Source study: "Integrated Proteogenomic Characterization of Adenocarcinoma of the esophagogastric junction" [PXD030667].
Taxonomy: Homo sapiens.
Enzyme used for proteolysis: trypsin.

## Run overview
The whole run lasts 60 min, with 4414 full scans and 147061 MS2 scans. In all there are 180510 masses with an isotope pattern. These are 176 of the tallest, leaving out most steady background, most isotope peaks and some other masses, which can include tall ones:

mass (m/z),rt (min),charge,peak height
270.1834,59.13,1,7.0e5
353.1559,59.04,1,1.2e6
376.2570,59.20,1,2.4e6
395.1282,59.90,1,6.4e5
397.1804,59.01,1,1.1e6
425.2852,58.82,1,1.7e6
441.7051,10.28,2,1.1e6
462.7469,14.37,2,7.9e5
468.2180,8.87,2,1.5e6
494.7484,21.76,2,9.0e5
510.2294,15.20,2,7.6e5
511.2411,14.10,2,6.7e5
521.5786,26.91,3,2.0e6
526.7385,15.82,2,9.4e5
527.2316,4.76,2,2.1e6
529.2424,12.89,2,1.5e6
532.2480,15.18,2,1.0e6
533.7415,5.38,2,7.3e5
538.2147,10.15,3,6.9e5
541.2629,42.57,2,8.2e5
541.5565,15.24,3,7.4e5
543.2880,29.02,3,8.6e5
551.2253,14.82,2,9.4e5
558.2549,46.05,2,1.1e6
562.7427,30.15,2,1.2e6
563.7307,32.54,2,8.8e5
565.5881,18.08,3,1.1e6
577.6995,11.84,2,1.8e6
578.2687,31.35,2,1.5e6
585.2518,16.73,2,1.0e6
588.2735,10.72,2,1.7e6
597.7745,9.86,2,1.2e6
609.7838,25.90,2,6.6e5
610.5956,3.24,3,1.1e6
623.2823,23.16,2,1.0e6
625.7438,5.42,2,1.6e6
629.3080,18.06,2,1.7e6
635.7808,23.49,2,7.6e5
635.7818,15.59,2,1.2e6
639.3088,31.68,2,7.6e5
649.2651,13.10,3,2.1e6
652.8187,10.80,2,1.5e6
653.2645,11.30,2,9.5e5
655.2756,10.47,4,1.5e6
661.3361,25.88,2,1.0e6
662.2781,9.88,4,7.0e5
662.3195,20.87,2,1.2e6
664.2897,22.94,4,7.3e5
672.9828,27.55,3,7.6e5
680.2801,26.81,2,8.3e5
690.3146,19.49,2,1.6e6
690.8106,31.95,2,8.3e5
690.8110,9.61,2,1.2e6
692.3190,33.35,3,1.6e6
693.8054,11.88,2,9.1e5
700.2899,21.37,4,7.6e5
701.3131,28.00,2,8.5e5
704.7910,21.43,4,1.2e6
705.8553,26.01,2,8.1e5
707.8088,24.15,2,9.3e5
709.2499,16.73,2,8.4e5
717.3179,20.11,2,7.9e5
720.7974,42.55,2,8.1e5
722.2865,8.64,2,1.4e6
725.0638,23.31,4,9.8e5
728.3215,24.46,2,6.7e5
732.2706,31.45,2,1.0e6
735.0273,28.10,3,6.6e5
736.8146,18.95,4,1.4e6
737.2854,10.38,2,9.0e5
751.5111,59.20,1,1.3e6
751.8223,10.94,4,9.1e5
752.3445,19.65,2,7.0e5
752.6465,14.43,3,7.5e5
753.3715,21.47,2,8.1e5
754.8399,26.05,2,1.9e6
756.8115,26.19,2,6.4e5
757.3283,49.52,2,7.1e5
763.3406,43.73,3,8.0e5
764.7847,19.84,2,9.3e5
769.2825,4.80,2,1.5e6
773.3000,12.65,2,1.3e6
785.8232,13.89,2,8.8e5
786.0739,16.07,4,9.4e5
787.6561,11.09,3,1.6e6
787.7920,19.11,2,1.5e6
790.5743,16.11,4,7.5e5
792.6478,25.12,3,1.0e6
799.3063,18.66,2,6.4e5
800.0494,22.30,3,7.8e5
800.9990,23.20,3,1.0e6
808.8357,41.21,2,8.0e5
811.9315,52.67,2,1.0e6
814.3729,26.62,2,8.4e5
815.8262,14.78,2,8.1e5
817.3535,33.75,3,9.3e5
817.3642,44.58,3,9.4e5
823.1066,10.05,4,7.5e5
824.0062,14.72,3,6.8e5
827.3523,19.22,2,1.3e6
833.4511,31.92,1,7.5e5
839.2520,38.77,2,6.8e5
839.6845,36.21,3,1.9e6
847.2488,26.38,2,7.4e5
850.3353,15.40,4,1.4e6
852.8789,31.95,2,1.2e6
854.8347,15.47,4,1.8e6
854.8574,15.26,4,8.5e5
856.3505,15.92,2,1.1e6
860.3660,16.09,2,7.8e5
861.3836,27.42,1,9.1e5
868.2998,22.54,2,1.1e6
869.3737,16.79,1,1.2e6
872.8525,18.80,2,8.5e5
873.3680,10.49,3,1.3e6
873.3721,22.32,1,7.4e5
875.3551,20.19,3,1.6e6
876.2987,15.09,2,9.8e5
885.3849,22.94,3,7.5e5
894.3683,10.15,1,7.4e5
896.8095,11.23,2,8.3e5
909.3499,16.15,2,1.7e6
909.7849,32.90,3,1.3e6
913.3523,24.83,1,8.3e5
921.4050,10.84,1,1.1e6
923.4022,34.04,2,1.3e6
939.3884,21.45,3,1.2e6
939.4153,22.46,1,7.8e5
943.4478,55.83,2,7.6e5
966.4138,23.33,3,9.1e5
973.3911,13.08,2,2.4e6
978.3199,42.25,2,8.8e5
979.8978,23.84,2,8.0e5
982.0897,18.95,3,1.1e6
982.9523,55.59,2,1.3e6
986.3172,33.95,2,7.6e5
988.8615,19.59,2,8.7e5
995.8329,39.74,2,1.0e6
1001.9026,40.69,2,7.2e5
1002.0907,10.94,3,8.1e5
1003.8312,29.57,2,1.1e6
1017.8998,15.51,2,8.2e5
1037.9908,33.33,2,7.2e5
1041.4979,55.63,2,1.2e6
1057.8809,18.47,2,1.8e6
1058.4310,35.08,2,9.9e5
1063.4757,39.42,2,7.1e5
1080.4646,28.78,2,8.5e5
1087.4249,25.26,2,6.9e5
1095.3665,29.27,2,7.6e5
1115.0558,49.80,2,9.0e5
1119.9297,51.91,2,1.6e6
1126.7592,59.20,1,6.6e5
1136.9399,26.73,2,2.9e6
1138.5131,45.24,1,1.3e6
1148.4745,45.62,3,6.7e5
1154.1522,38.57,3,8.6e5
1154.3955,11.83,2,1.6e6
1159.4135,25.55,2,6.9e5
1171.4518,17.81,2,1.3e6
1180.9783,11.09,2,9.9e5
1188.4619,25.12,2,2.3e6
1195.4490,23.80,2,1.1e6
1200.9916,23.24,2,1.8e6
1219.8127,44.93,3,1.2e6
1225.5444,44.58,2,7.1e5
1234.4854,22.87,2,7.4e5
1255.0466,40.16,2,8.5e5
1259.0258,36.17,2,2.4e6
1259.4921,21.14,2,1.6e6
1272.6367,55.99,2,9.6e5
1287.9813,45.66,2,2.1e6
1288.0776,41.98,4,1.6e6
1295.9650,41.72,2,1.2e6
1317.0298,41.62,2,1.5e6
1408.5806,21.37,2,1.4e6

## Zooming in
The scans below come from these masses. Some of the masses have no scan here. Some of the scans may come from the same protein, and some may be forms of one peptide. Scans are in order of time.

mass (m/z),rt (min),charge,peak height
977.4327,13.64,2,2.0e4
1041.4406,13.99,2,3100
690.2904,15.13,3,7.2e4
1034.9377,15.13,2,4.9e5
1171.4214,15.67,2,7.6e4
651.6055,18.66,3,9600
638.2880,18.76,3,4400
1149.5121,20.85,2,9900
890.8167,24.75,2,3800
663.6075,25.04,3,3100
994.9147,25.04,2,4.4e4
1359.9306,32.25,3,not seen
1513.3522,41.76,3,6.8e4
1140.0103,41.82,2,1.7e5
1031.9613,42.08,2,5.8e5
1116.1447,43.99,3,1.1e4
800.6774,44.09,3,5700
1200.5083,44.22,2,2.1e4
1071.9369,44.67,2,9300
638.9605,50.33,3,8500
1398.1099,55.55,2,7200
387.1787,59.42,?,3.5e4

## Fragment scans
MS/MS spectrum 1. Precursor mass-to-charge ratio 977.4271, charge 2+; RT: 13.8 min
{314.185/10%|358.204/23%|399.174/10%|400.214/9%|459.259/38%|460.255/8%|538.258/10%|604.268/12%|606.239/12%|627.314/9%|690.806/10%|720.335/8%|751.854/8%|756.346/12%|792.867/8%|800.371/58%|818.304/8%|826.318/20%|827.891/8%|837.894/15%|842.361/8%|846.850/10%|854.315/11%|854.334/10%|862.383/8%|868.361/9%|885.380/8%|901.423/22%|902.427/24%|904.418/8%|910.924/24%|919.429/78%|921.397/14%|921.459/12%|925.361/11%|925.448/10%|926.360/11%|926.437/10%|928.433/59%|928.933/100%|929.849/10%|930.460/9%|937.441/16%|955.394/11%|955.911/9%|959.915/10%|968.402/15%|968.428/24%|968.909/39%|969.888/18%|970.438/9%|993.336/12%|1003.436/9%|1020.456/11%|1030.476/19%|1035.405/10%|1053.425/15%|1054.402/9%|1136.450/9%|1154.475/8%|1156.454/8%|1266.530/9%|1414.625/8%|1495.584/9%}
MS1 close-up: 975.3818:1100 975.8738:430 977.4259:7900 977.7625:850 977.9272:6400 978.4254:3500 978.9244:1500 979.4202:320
Peak annotations: 358.20 -> y3, 459.26 -> y4, 800.37 -> y7, 901.42 -> y8, 885.38 -> y16++, 400.21 -> b4, 854.33 -> b8, 925.36 -> b9, 1053.43 -> b10, 1154.48 -> b11, 1495.58 -> b14, 792.87 -> y15-H3PO4++, 627.31 -> b7-H3PO4, 756.35 -> b8-H3PO4, 1035.41 -> b10-H2O, 1136.45 -> b11-H2O, 928.43 -> prec-H3PO4++, 968.43 -> prec-H2O++, 968.91 -> prec-NH3++, 902.43 -> y8 isotope, 926.36 -> b9 isotope, 928.93 -> prec-H3PO4++ isotope
Candidates, best first:
  SPSKS[Phospho]SAEAQTPEDTPNK 65%
  SPSKSS[Phospho]AEAQTPEDTPNK 30%

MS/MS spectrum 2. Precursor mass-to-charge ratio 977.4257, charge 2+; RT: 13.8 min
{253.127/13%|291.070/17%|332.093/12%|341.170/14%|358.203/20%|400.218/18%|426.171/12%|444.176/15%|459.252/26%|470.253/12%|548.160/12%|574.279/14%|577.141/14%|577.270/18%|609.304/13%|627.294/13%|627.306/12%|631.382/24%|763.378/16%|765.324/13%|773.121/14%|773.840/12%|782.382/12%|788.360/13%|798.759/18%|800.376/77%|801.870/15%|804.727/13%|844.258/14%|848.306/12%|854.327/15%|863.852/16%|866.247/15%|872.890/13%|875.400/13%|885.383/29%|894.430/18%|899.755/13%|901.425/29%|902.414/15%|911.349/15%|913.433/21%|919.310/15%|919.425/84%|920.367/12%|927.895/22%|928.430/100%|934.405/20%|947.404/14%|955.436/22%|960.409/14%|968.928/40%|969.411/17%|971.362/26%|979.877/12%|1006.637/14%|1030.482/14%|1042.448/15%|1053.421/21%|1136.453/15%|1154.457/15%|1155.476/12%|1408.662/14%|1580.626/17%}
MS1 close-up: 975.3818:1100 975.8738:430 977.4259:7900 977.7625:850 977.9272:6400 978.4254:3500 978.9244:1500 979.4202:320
Peak annotations: 358.20 -> y3, 459.25 -> y4, 574.28 -> y5, 800.38 -> y7, 901.43 -> y8, 885.38 -> y16++, 400.22 -> b4, 854.33 -> b8, 1053.42 -> b10, 1154.46 -> b11, 627.31 -> b7-H3PO4, 955.44 -> b10-H3PO4, 1136.45 -> b11-H2O, 577.27 -> b12-H3PO4++, 928.43 -> prec-H3PO4++
Candidates, best first:
  SPSKS[Phospho]SAEAQTPEDTPNK 60%
  SPSKSS[Phospho]AEAQTPEDTPNK 30%
  S[Phospho]PSKSSAEAQTPEDTPNK 5%

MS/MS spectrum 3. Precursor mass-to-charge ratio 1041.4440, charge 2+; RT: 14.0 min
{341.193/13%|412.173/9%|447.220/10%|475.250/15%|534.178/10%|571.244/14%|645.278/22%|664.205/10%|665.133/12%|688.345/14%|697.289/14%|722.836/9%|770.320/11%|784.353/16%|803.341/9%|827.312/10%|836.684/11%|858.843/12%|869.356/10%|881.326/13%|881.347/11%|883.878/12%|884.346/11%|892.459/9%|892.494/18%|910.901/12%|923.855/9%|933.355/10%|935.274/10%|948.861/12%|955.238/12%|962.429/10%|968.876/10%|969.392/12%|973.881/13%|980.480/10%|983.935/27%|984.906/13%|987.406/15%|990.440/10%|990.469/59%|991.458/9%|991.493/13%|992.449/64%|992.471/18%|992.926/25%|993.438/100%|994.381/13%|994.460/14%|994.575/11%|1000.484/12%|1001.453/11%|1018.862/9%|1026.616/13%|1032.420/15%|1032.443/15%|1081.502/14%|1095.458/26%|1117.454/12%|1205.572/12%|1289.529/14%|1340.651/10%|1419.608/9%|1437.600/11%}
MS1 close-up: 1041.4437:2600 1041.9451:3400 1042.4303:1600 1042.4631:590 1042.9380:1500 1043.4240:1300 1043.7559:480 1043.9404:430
Peak annotations: 475.25 -> y5, 1437.60 -> y13, 645.28 -> b7, 1419.61 -> y13-H2O, 969.39 -> b10-NH3, 883.88 -> b18-H3PO4++, 923.86 -> b18-H2O++, 992.45 -> prec-H3PO4++, 1032.44 -> prec-H2O++
Candidates, best first:
  SGAEAQTPEDS[Phospho]PNRSGAEAK 40%
  SGAEAQTPEDSPNRS[Phospho]GAEAK 15%

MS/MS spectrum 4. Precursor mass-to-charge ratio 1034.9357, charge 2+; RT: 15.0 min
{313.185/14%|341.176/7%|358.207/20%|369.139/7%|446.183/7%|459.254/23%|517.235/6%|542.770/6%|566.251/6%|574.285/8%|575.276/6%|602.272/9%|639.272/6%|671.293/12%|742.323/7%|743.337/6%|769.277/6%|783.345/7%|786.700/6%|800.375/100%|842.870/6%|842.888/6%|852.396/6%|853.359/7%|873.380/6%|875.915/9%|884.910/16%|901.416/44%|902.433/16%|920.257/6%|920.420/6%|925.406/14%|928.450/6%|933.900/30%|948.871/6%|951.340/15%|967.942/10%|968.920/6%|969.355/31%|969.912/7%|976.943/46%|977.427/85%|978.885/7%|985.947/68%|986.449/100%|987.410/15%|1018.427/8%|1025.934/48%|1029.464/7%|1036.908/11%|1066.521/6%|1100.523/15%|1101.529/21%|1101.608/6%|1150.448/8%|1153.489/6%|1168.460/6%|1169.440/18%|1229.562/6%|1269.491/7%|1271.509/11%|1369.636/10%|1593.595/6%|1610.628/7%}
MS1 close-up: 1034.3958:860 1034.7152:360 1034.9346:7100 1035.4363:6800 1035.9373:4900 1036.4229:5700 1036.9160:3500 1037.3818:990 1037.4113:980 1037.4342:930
Peak annotations: 358.21 -> y3, 459.25 -> y4, 574.29 -> y5, 800.38 -> y7, 901.42 -> y8, 1029.46 -> y9, 1100.52 -> y10, 1229.56 -> y11, 933.90 -> y17++, 977.43 -> y18++, 602.27 -> b6, 769.28 -> b7, 969.36 -> b9, 1168.46 -> b11, 1269.49 -> b12, 1610.63 -> b15, 341.18 -> y3-NH3, 783.35 -> y7-NH3, 1369.64 -> y13-H3PO4, 884.91 -> y17-H3PO4++, 925.41 -> y17-NH3++, 928.45 -> y18-H3PO4++, 968.92 -> y18-NH3++, 369.14 -> b4-H2O, 671.29 -> b7-H3PO4, 742.32 -> b8-H3PO4, 951.34 -> b9-H2O, 1150.45 -> b11-H2O, 1593.60 -> b15-NH3, 985.95 -> prec-H3PO4++, 1025.93 -> prec-H2O++, 313.19 -> PSK internal, 986.45 -> prec-H3PO4++ isotope, 1101.53 -> y10 isotope
Candidates, best first:
  DSPSKSS[Phospho]AEAQTPEDTPNK 85%
  DSPSKS[Phospho]SAEAQTPEDTPNK 10%

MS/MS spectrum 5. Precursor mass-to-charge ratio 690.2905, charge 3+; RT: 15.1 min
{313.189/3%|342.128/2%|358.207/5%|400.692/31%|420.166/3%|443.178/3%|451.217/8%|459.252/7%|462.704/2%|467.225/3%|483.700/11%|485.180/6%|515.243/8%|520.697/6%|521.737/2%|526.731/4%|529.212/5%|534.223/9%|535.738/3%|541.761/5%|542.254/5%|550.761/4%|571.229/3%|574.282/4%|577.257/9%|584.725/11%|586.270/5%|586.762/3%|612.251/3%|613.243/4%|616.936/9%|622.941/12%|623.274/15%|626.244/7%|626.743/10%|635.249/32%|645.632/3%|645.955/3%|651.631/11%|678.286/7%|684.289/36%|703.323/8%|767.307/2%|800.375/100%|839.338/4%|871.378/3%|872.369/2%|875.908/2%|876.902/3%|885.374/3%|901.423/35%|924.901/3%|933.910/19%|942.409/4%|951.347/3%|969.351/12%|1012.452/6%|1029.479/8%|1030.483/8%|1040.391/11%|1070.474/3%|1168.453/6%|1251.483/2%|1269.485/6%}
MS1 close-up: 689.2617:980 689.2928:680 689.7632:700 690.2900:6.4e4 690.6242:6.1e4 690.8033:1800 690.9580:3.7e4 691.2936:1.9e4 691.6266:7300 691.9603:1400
Peak annotations: 358.21 -> y3, 459.25 -> y4, 574.28 -> y5, 703.32 -> y6, 800.38 -> y7, 400.69 -> y7++, 901.42 -> y8, 451.22 -> y8++, 1029.48 -> y9, 550.76 -> y10++, 885.37 -> y16++, 933.91 -> y17++, 622.94 -> y17+++, 515.24 -> b5, 969.35 -> b9, 485.18 -> b9++, 1040.39 -> b10, 520.70 -> b10++, 1168.45 -> b11, 584.73 -> b11++, 1269.49 -> b12, 635.25 -> b12++, 1012.45 -> y9-NH3, 541.76 -> y10-H2O++, 542.25 -> y10-NH3++, 924.90 -> y17-H2O++, 871.38 -> b9-H3PO4, 951.35 -> b9-H2O, 942.41 -> b10-H3PO4, 1070.47 -> b11-H3PO4, 535.74 -> b11-H3PO4++, 1251.48 -> b12-H2O, 586.27 -> b12-H3PO4++, 626.24 -> b12-H2O++, 626.74 -> b12-NH3++, 684.29 -> prec-H2O+++, 342.13 -> PED internal, 443.18 -> TPED internal, 623.27 -> y17+++ isotope, 1030.48 -> y9 isotope
Candidates, best first:
  DSPSKSS[Phospho]AEAQTPEDTPNK 45%
  DSPSKS[Phospho]SAEAQTPEDTPNK 30%
  DSPS[Phospho]KSSAEAQTPEDTPNK 20%

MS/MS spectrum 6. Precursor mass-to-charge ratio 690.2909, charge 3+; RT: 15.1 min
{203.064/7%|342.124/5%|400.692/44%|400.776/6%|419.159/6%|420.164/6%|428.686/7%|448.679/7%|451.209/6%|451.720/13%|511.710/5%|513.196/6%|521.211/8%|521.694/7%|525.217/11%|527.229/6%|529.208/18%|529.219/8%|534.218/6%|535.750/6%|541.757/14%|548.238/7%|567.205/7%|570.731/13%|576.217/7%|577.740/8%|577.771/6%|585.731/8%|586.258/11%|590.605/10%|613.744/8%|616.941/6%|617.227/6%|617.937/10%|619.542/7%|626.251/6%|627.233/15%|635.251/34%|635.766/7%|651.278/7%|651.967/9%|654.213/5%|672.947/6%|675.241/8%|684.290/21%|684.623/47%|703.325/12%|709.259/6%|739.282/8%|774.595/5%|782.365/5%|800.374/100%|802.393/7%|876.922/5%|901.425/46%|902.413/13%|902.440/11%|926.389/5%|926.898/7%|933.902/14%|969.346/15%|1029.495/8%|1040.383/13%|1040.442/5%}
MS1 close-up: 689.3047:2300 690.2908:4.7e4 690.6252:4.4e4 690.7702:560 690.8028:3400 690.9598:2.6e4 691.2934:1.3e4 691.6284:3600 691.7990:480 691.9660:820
Peak annotations: 703.33 -> y6, 800.37 -> y7, 400.69 -> y7++, 901.43 -> y8, 451.21 -> y8++, 1029.50 -> y9, 933.90 -> y17++, 203.06 -> b2, 969.35 -> b9, 1040.38 -> b10, 635.25 -> b12++, 782.37 -> y7-H2O, 541.76 -> y10-H2O++, 535.75 -> b11-H3PO4++, 576.22 -> b11-NH3++, 586.26 -> b12-H3PO4++, 626.25 -> b12-H2O++, 739.28 -> b14-H2O++, 684.29 -> prec-H2O+++, 684.62 -> prec-NH3+++
Candidates, best first:
  DSPSKSS[Phospho]AEAQTPEDTPNK 35%
  DSPSKS[Phospho]SAEAQTPEDTPNK 30%
  DSPS[Phospho]KSSAEAQTPEDTPNK 25%

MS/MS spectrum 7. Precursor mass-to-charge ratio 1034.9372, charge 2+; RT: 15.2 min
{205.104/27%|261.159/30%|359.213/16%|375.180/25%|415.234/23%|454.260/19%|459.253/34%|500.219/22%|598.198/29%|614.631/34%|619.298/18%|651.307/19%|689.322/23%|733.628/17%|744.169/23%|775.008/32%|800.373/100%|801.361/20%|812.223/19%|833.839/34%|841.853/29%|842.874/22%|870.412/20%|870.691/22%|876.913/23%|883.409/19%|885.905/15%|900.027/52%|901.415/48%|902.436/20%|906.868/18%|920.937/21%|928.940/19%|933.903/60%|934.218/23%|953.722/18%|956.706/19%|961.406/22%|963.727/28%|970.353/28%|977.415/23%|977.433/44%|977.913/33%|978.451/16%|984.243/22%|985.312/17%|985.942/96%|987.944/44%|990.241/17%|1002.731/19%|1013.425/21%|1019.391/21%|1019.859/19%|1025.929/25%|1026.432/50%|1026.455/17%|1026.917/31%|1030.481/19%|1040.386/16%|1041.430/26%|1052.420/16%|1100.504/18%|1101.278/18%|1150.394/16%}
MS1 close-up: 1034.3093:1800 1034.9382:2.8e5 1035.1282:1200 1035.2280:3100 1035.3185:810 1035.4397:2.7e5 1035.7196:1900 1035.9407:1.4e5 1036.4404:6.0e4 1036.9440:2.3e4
The same precursor as scan 4 and at about the same time. A modification may sit on another residue here, which would move the fragments between the two sites. Recurring here: scan 4's y4, y7, y8, y10, y17++ and y18++.
Peak annotations: 261.16 -> y2, 459.25 -> y4, 800.37 -> y7, 901.42 -> y8, 1100.50 -> y10, 841.85 -> y15++, 933.90 -> y17++, 977.43 -> y18++, 1040.39 -> b10, 883.41 -> y8-H2O, 985.94 -> prec-H3PO4++, 1025.93 -> prec-H2O++, 1026.43 -> prec-NH3++
Candidates, best first:
  DSPSKS[Phospho]SAEAQTPEDTPNK 70%
  DSPSKSS[Phospho]AEAQTPEDTPNK 25%

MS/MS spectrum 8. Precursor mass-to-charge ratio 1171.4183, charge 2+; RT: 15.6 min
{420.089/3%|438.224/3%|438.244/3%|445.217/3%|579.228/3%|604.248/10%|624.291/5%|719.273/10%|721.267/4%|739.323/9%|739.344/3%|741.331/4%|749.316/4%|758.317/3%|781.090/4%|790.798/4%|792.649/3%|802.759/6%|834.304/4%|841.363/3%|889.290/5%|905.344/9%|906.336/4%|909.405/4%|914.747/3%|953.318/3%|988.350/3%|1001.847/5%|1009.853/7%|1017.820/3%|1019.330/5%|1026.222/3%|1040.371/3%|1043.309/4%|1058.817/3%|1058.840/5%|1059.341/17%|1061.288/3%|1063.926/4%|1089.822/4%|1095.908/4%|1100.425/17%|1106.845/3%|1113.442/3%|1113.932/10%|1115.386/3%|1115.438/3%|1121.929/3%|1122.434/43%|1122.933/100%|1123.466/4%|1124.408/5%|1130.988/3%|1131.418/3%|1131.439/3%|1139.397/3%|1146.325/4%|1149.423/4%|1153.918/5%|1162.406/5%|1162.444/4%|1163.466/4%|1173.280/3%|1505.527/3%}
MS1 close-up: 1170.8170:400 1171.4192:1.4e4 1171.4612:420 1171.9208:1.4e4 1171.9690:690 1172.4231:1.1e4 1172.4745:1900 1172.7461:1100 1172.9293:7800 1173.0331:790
Peak annotations: -
Candidates, best first: unidentified

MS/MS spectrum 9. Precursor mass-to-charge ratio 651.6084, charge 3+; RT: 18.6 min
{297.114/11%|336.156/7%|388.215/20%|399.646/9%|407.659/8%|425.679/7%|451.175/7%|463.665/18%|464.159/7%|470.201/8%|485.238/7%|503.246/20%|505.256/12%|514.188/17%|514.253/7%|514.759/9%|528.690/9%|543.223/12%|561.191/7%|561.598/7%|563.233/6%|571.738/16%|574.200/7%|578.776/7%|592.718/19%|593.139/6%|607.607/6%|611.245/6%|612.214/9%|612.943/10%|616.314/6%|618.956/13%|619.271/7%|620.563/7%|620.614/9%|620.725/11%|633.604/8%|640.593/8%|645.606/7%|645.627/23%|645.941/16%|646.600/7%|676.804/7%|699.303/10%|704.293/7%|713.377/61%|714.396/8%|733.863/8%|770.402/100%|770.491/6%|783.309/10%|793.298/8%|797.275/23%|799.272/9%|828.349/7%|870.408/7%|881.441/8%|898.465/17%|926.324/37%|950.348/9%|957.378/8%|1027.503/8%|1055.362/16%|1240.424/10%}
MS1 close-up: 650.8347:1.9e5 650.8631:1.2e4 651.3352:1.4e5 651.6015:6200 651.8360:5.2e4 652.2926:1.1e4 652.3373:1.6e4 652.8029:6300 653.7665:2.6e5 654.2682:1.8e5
Peak annotations: 388.22 -> y4, 503.25 -> y5, 713.38 -> y7, 770.40 -> y8, 898.47 -> y9, 1027.50 -> y10, 514.25 -> y10++, 578.78 -> y11++, 797.28 -> b8, 926.32 -> b9, 463.67 -> b9++, 1055.36 -> b10, 1240.42 -> b12, 620.73 -> b12++, 783.31 -> b15++, 485.24 -> y5-H2O, 881.44 -> y9-NH3, 505.26 -> y10-H2O++, 870.41 -> y18-H3PO4++, 699.30 -> b8-H3PO4, 828.35 -> b9-H3PO4, 957.38 -> b10-H3PO4, 543.22 -> b11-H3PO4++, 571.74 -> b12-H3PO4++, 612.21 -> b12-NH3++, 676.80 -> b14-H3PO4++, 618.96 -> prec-H3PO4+++, 645.61 -> prec-H2O+++, 645.94 -> prec-NH3+++
Candidates, best first:
  DGSNKS[Phospho]GAEEQGPIDGPSK 50%
  DGS[Phospho]NKSGAEEQGPIDGPSK 40%

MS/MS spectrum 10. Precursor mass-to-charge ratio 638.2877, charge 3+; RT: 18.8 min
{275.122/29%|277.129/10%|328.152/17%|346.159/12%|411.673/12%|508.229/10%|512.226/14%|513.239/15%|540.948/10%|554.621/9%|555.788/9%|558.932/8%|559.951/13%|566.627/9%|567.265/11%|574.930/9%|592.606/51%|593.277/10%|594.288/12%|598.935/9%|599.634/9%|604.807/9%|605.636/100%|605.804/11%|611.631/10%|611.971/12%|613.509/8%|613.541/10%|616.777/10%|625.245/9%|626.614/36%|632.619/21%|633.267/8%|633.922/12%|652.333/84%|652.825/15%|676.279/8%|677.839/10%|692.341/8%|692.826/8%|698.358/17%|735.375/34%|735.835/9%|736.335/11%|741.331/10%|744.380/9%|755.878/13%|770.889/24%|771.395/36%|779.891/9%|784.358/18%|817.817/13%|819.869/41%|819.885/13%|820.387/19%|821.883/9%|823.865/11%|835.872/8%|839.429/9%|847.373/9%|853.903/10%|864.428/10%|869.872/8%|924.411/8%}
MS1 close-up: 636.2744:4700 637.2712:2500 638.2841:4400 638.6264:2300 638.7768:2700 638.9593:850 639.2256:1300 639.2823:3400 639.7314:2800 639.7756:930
Peak annotations: 652.33 -> y11++, 735.84 -> y12++, 784.36 -> y13++, 819.89 -> y14++, 592.61 -> y15+++, 275.12 -> b2, 346.16 -> b3, 741.33 -> b13++, 869.87 -> b15++, 735.38 -> y13-H3PO4++, 770.89 -> y14-H3PO4++, 839.43 -> y15-H3PO4++, 328.15 -> b3-H2O, 512.23 -> b5-H3PO4, 692.34 -> b13-H3PO4++, 605.64 -> prec-H3PO4+++, 632.62 -> prec-NH3+++, 736.34 -> y12++ isotope, 771.40 -> y14-H3PO4++ isotope, 820.39 -> y14++ isotope
Candidates, best first:
  HHAPS[Phospho]PPRPEHASWAR 80%

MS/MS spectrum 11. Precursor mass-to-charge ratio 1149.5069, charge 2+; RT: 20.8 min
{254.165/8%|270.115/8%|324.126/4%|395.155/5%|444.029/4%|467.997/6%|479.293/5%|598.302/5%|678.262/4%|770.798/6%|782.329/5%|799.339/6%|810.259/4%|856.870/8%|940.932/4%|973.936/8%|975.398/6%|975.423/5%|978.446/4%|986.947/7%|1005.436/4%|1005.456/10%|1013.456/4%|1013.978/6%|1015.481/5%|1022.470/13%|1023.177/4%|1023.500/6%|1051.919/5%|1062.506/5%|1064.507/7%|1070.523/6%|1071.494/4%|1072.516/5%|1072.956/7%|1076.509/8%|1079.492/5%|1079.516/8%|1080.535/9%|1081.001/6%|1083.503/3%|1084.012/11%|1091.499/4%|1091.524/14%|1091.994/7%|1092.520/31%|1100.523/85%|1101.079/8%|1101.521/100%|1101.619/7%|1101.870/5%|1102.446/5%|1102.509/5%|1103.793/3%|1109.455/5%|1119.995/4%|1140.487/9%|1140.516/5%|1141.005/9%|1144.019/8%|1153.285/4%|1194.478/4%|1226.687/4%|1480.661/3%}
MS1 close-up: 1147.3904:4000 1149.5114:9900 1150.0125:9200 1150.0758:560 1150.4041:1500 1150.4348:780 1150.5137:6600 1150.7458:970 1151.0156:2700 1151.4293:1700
Peak annotations: -
Candidates, best first: no confident match

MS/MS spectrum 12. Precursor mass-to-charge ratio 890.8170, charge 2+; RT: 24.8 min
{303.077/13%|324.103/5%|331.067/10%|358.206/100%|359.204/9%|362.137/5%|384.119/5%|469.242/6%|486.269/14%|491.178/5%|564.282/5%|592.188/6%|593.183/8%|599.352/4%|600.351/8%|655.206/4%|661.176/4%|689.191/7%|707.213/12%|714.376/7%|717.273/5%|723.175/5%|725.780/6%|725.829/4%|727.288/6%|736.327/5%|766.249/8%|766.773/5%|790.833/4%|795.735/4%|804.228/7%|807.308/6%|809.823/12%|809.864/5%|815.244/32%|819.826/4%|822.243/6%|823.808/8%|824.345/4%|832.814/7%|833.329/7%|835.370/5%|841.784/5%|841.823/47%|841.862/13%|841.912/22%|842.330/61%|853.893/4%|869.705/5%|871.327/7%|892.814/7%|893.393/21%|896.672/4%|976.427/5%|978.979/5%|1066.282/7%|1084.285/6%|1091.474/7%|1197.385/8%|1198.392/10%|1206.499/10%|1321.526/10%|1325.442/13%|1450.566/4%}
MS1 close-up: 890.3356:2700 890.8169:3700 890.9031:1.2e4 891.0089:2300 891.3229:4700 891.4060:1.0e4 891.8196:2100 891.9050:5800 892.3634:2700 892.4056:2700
Peak annotations: 358.21 -> y3, 486.27 -> y4, 599.35 -> y5, 714.38 -> y6, 976.43 -> y8, 1091.47 -> y9, 1206.50 -> y10, 1321.53 -> y11, 1450.57 -> y12, 725.78 -> y12++, 807.31 -> y13++, 331.07 -> b2, 469.24 -> y4-NH3, 717.27 -> y12-NH3++, 362.14 -> b3-H3PO4, 592.19 -> b5-H3PO4, 707.21 -> b6-H3PO4, 822.24 -> b7-H3PO4, 1084.29 -> b9-H3PO4, 1197.39 -> b10-H3PO4, 1325.44 -> b11-H3PO4, 303.08 -> a2, 841.82 -> prec-H3PO4++, 491.18 -> DM[Oxidation]DL internal, 842.33 -> prec-H3PO4++ isotope, 1198.39 -> b10-H3PO4 isotope
Candidates, best first:
  S[Phospho]YEDDDDM[Oxidation]DLQPNK 99%

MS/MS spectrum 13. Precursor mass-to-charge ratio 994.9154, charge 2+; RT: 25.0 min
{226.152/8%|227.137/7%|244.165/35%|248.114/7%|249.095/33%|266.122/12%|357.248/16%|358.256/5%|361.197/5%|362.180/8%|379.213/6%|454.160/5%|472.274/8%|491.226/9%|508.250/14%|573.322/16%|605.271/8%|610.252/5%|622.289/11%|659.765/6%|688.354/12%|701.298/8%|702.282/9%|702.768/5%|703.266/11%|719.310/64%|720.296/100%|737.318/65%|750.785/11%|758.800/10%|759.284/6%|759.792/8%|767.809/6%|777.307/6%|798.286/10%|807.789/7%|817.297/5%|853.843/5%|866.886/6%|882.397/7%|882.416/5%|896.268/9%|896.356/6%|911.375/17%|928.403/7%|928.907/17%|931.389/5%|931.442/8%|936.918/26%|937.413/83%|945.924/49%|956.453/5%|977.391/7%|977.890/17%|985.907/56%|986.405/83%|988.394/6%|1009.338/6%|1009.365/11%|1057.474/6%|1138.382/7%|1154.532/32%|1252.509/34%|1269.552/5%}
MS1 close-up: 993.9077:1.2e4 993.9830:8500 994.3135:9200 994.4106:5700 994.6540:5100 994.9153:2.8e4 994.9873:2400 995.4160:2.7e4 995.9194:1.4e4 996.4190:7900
Peak annotations: 244.17 -> y2, 357.25 -> y3, 472.27 -> y4, 573.32 -> y5, 688.35 -> y6, 931.44 -> y8, 1252.51 -> y11, 266.12 -> b2, 379.21 -> b3, 508.25 -> b4, 622.29 -> b5, 737.32 -> b6, 759.28 -> b13++, 227.14 -> y2-NH3, 1057.47 -> y10-H3PO4, 1154.53 -> y11-H3PO4, 1269.55 -> y12-H3PO4, 853.84 -> y15-NH3++, 248.11 -> b2-H2O, 249.10 -> b2-NH3, 361.20 -> b3-H2O, 362.18 -> b3-NH3, 491.23 -> b4-NH3, 605.27 -> b5-NH3, 719.31 -> b6-H2O, 720.30 -> b6-NH3, 659.77 -> b12-H3PO4++, 767.81 -> b14-H3PO4++, 807.79 -> b14-H2O++, 945.92 -> prec-H3PO4++, 985.91 -> prec-H2O++, 986.41 -> prec-NH3++, 759.79 -> b13++ isotope
Candidates, best first:
  QHLENDPGS[Phospho]NEDTDIPK 99%

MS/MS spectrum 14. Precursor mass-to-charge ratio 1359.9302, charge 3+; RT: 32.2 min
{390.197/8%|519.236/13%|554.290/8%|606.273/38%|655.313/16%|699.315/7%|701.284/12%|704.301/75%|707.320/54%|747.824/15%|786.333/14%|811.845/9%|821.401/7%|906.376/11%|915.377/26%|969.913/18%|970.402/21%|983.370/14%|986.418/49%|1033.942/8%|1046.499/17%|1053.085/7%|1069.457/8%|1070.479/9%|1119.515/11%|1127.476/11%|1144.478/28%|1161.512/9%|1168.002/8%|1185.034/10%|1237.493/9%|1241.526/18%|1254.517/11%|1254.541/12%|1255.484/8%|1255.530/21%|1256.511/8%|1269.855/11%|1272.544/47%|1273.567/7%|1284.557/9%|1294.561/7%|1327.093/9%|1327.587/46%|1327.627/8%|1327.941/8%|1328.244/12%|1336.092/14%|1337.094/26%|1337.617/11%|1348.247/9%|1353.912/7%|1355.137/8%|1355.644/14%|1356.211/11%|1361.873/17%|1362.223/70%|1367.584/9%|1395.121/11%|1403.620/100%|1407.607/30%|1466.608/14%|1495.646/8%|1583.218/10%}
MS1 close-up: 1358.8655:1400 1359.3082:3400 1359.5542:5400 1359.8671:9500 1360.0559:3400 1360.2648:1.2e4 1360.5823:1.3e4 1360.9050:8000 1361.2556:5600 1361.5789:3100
Peak annotations: 390.20 -> y3, 519.24 -> y4, 606.27 -> y5, 707.32 -> y6, 1046.50 -> y9, 1407.61 -> y12, 704.30 -> y12++, 747.82 -> y13++, 811.85 -> y14++, 969.91 -> y17++, 1033.94 -> y18++, 1069.46 -> y19++, 1241.53 -> y22++, 1403.62 -> y25++, 699.32 -> b6, 786.33 -> b7, 915.38 -> b8, 986.42 -> b9, 1144.48 -> b11, 1272.54 -> b12, 655.31 -> y12-H3PO4++, 1395.12 -> y25-NH3++, 1127.48 -> b11-NH3, 1254.54 -> b12-H2O, 1255.53 -> b12-NH3, 1353.91 -> prec-H2O+++, 554.29 -> PQVQT internal, 701.28 -> PPS[Phospho]PEL internal
Candidates, best first:
  NVQQDNSEAGTQPQVQTDAQQTSQSPPS[Phospho]PELTSEENK 99%

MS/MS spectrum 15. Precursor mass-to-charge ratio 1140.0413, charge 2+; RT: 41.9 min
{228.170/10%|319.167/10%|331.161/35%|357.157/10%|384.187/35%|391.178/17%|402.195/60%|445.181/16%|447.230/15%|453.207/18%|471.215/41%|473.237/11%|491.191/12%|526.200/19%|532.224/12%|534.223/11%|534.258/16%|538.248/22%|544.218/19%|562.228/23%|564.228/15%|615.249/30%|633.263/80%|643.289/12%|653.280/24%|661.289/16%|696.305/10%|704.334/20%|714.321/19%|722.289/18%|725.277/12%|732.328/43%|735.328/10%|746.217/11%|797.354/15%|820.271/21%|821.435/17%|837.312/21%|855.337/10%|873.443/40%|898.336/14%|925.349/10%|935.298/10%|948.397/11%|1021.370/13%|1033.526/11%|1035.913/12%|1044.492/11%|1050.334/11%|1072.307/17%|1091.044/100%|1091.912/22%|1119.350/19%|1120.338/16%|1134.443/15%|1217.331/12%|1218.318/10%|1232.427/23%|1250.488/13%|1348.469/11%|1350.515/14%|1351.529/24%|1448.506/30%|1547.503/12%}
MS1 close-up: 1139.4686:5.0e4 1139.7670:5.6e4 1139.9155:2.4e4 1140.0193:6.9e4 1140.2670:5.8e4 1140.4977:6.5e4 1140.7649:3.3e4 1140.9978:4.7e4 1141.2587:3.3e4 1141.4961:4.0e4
Peak annotations: 319.17 -> y3, 447.23 -> y5, 534.26 -> y6, 873.44 -> y9, 948.40 -> y18++, 821.44 -> b9-H3PO4, 1033.53 -> b11-H3PO4, 228.17 -> a3, 1091.04 -> prec-H3PO4++
Candidates, best first:
  VGVKPVGS[Phospho]DPDFQPELSGAGSR 90%

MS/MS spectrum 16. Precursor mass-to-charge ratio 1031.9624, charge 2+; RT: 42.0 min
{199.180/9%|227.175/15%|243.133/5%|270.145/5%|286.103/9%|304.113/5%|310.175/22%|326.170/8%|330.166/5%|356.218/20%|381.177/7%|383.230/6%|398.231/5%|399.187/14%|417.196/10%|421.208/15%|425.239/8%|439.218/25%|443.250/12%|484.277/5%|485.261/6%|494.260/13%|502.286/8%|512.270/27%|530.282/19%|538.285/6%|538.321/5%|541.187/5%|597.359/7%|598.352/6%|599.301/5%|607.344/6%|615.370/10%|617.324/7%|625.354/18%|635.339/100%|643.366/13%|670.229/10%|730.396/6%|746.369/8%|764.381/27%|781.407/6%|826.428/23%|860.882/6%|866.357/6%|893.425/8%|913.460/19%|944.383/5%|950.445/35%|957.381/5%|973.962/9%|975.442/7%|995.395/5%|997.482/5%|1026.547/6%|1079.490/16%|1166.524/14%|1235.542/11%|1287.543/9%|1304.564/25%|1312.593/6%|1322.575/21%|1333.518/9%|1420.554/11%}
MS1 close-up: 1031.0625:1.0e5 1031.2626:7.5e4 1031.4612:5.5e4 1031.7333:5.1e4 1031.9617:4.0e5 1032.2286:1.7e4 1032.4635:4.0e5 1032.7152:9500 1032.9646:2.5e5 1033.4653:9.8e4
Peak annotations: 310.18 -> y2, 439.22 -> y3, 538.29 -> y4, 635.34 -> y5, 764.38 -> y6, 893.43 -> y7, 950.45 -> y8, 1079.49 -> y9, 1166.52 -> y10, 1333.52 -> y11, 1420.55 -> y12, 227.18 -> b2, 356.22 -> b3, 443.25 -> b4, 530.28 -> b5, 643.37 -> b6, 730.40 -> b7, 421.21 -> y3-H2O, 617.32 -> y5-H2O, 746.37 -> y6-H2O, 1235.54 -> y11-H3PO4, 1322.58 -> y12-H3PO4, 425.24 -> b4-H2O, 512.27 -> b5-H2O, 625.35 -> b6-H2O, 199.18 -> a2, 502.29 -> a5, 615.37 -> a6, 243.13 -> LE internal, 286.10 -> ESS-H2O internal, 304.11 -> ESS internal, 326.17 -> EPV internal, 330.17 -> LES internal, 417.20 -> LESS internal
Candidates, best first:
  LLESSLSS[Phospho]SEGEEPVEYK 95%

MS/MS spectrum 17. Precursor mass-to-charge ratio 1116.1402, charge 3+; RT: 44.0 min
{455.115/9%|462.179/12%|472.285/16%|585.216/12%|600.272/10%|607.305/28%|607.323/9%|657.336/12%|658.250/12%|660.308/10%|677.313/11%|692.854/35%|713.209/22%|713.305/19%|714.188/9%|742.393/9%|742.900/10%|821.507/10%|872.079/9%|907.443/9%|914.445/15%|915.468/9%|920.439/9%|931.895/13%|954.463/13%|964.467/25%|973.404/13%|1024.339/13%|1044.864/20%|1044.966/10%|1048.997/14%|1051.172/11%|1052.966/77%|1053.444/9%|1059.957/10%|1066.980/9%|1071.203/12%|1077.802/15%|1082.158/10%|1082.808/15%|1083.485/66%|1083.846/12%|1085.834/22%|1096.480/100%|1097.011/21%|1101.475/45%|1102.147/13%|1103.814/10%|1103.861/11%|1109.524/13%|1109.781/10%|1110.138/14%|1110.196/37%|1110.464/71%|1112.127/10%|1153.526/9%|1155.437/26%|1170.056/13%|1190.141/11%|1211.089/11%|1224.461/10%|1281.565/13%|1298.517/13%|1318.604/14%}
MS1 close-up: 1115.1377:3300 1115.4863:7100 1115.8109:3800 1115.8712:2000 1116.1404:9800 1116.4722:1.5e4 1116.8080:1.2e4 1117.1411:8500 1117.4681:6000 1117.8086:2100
Peak annotations: 914.45 -> y8, 713.31 -> y12++, 1052.97 -> y18++, 1096.48 -> y19++, 455.12 -> b4, 713.21 -> b6, 1155.44 -> b10, 600.27 -> y11-H3PO4++, 1024.34 -> b9-H2O, 1224.46 -> b11-H2O, 1059.96 -> b19-H2O++, 1083.49 -> prec-H3PO4+++, 1110.14 -> prec-H2O+++, 1110.46 -> prec-NH3+++
Candidates, best first:
  TES[Phospho]GEETDLISPPQEEVKSS[Phospho]EPTEDVEPK 25%
  TES[Phospho]GEETDLISPPQEEVKS[Phospho]SEPTEDVEPK 20%
  T[Phospho]ESGEETDLISPPQEEVKSS[Phospho]EPTEDVEPK 20%
  T[Phospho]ESGEETDLISPPQEEVKS[Phospho]SEPTEDVEPK 15%

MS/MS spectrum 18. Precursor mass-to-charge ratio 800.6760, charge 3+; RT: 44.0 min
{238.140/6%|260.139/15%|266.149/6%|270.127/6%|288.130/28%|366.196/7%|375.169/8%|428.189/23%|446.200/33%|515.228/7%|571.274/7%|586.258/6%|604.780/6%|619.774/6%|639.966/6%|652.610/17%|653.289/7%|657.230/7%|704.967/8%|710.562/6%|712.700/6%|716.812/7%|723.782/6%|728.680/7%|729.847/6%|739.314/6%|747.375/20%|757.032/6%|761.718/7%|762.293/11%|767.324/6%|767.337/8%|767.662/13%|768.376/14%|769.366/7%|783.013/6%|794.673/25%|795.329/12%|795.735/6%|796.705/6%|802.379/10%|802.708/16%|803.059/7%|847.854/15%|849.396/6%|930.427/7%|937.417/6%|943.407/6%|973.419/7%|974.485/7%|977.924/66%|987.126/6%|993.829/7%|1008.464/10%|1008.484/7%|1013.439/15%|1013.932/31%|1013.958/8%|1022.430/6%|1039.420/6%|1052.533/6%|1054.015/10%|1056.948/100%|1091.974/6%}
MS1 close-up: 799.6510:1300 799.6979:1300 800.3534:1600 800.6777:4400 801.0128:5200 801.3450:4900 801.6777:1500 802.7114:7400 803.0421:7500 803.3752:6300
Peak annotations: 747.38 -> y7, 847.85 -> y15++, 977.92 -> y17++, 1013.44 -> y18++, 1056.95 -> y19++, 704.97 -> y19+++, 288.13 -> b2, 375.17 -> b3, 446.20 -> b4, 270.13 -> b2-H2O, 428.19 -> b4-H2O, 260.14 -> a2, 794.67 -> prec-H2O+++, 1013.93 -> y18++ isotope
Candidates, best first:
  TWSAPYDGERPS[Phospho]PEPSPFGSR 55%
  TWSAPY[Phospho]DGERPSPEPSPFGSR 30%

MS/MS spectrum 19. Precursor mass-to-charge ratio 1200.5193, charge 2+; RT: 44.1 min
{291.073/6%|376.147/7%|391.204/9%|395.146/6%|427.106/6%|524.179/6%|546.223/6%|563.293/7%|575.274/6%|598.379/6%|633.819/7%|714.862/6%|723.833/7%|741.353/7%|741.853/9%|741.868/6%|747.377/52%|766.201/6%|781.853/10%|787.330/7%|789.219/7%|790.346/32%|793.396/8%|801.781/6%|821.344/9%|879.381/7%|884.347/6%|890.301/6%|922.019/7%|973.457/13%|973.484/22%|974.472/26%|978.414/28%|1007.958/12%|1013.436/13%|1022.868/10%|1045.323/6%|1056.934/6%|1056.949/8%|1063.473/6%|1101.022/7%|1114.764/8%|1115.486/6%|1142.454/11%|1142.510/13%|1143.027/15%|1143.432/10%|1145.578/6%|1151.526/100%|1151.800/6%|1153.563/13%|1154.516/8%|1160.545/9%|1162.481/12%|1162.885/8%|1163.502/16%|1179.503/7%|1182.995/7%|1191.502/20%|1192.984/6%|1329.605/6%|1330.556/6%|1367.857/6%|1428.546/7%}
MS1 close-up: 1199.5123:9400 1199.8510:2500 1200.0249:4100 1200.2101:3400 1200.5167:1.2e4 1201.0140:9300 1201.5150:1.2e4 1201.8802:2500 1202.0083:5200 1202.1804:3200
Peak annotations: 563.29 -> y5, 747.38 -> y7, 790.35 -> y14++, 1013.44 -> y18++, 1056.95 -> y19++, 821.34 -> b7, 1163.50 -> b10, 741.35 -> y14-H3PO4++, 1007.96 -> y19-H3PO4++, 1151.53 -> prec-H3PO4++, 1191.50 -> prec-H2O++, 376.15 -> PYD internal, 741.85 -> y14-H3PO4++ isotope
Candidates, best first:
  TWSAPYDGERPS[Phospho]PEPSPFGSR 90%

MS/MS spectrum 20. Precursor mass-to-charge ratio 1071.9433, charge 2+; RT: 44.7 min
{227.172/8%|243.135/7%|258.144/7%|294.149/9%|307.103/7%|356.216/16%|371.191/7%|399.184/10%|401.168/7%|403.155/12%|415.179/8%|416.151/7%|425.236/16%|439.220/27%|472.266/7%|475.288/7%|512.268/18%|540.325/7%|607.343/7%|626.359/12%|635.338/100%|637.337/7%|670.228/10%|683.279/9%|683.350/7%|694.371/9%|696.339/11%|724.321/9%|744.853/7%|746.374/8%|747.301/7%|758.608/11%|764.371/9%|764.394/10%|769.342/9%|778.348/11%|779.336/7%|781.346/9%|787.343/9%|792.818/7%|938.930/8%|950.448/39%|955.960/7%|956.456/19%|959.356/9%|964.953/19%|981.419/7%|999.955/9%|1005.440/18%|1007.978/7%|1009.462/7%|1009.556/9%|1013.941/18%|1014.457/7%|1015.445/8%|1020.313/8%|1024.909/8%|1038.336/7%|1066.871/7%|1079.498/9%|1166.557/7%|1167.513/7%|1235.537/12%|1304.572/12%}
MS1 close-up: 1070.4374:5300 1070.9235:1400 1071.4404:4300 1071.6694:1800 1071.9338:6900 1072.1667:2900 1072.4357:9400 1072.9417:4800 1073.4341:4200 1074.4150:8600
Peak annotations: 439.22 -> y3, 635.34 -> y5, 764.39 -> y6, 950.45 -> y8, 1079.50 -> y9, 227.17 -> b2, 356.22 -> b3, 746.37 -> y6-H2O, 1235.54 -> y11-H3PO4, 425.24 -> b4-H2O, 512.27 -> b5-H2O, 959.36 -> b8-H2O
Candidates, best first:
  LLESSLS[Phospho]S[Phospho]SEGEEPVEYK 25%
  LLES[Phospho]SLSS[Phospho]SEGEEPVEYK 20%
  LLESS[Phospho]LSS[Phospho]SEGEEPVEYK 15%
  LLES[Phospho]SLS[Phospho]SSEGEEPVEYK 5%

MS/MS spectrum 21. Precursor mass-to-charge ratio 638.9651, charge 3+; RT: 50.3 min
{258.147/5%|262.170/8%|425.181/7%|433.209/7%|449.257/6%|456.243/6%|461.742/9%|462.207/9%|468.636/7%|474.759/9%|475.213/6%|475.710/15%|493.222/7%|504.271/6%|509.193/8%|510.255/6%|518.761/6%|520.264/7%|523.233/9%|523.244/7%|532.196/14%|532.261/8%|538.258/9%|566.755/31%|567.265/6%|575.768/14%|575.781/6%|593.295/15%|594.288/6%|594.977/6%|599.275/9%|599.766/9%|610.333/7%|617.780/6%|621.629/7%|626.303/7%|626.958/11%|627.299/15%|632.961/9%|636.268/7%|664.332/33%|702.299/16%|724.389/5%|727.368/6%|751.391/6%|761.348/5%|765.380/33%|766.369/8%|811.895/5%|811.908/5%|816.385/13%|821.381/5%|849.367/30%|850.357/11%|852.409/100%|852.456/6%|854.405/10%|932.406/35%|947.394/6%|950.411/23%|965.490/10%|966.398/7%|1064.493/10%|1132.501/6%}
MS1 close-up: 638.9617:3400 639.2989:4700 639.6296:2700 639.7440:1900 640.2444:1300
Peak annotations: 593.30 -> y5, 664.33 -> y6, 765.38 -> y7, 852.41 -> y8, 965.49 -> y9, 532.20 -> b4, 702.30 -> b6, 849.37 -> b7, 425.18 -> b7++, 950.41 -> b8, 475.71 -> b8++, 532.26 -> b9++, 575.77 -> b10++, 626.30 -> b11++, 258.15 -> y2-H2O, 751.39 -> b7-H3PO4, 932.41 -> b8-H2O, 523.24 -> b9-H2O++, 1132.50 -> b10-H2O, 566.76 -> b10-H2O++, 567.27 -> b10-NH3++, 617.78 -> b11-NH3++, 632.96 -> prec-H2O+++
Candidates, best first:
  VNT[Phospho]HGIFTISTASMVEK 99%

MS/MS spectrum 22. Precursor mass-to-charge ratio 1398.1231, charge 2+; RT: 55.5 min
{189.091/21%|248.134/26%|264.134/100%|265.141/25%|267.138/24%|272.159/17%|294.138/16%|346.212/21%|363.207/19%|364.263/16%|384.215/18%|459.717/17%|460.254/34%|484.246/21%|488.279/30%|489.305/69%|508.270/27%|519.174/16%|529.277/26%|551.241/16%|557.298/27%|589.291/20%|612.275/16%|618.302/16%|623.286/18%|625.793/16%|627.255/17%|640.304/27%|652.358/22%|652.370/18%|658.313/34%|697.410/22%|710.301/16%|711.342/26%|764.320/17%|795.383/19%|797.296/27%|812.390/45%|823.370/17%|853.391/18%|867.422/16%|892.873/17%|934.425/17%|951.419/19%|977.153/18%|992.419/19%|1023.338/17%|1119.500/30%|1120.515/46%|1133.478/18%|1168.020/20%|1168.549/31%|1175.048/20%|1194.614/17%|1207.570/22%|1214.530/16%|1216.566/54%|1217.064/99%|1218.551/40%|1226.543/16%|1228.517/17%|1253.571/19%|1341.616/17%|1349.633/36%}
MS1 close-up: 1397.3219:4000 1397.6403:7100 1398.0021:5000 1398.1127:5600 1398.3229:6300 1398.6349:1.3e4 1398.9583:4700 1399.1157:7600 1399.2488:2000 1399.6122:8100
Peak annotations: 489.31 -> y4, 652.37 -> y5, 812.39 -> y6, 1214.53 -> y9, 1119.50 -> y20++, 1168.02 -> y21++, 1216.57 -> y22++, 823.37 -> b8, 795.38 -> y6-NH3, 1207.57 -> y22-H2O++, 363.21 -> b4-H3PO4, 460.25 -> b5-H3PO4, 557.30 -> b6-H3PO4, 934.43 -> b9-H2O, 589.29 -> PPPPAE internal, 1217.06 -> y22++ isotope
Candidates, best first:
  VPS[Phospho]PPPPAEMSSGPVAESWC[Carbamidomethyl]YTQIK 75%
  VPSPPPPAEMSSGPVAES[Phospho]WC[Carbamidomethyl]YTQIK 5%
  VPSPPPPAEMSS[Phospho]GPVAESWC[Carbamidomethyl]YTQIK 5%

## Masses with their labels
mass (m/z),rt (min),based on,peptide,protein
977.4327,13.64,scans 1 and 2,SPSKS[Phospho]SAEAQTPEDTPNK (site uncertain),TGOLN2
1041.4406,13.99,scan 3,SGAEAQTPEDS[Phospho]PNRSGAEAK (only a guess),"TGOLN2, if the peptide is right"
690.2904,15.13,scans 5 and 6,DSPSKSS[Phospho]AEAQTPEDTPNK (site uncertain),TGOLN2
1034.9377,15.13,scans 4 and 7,DSPSKSS[Phospho]AEAQTPEDTPNK (site uncertain),TGOLN2
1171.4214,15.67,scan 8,not assigned,-
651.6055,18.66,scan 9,DGSNKS[Phospho]GAEEQGPIDGPSK (site uncertain),TGOLN2
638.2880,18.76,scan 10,HHAPS[Phospho]PPRPEHASWAR (uncertain),"FHIP1B, if the peptide is right"
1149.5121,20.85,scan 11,not assigned,-
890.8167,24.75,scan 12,S[Phospho]YEDDDDM[Oxidation]DLQPNK,MCMBP
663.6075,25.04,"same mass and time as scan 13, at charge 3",QHLENDPGS[Phospho]NEDTDIPK,TXNL1
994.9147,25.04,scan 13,QHLENDPGS[Phospho]NEDTDIPK,TXNL1
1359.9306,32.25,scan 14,NVQQDNSEAGTQPQVQTDAQQTSQSPPS[Phospho]PELTSEENK,HSPH1
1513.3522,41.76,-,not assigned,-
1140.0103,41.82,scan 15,VGVKPVGS[Phospho]DPDFQPELSGAGSR,TXNL1
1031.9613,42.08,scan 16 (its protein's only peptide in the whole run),LLESSLSS[Phospho]SEGEEPVEYK,ITGA5 (rests on one peptide)
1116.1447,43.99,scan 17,TES[Phospho]GEETDLISPPQEEVKSS[Phospho]EPTEDVEPK (only a guess),"TGOLN2, if the peptide is right"
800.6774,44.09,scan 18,TWSAPYDGERPS[Phospho]PEPSPFGSR (site uncertain),FHIP1B
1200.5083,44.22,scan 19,TWSAPYDGERPS[Phospho]PEPSPFGSR,FHIP1B
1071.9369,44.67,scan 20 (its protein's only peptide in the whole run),LLESSLS[Phospho]S[Phospho]SEGEEPVEYK (only a guess),"ITGA5, if the peptide is right (rests on one peptide)"
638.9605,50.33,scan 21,VNT[Phospho]HGIFTISTASMVEK,HSPH1
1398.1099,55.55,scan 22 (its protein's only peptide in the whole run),VPS[Phospho]PPPPAEMSSGPVAESWC[Carbamidomethyl]YTQIK (site uncertain),SPOP (rests on one peptide)
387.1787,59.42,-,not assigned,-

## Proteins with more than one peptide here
- Scans 1, 2, 4, 5, 6, 7 and 9: 3 peptides of Trans-Golgi network integral membrane protein 2 (TGOLN2, O43493). These scans cover residues 65-83 and 219-237 of its 437 residues. Scans 3 and 17 may belong here too.
- Scans 13 and 15: 2 peptides of Thioredoxin-like protein 1 (TXNL1, O43396). These scans cover residues 2-23 and 105-121 of its 289 residues.
- Scans 14 and 21: 2 peptides of Heat shock protein 105 kDa (HSPH1, Q92598). These scans cover residues 484-500 and 530-566 of its 858 residues.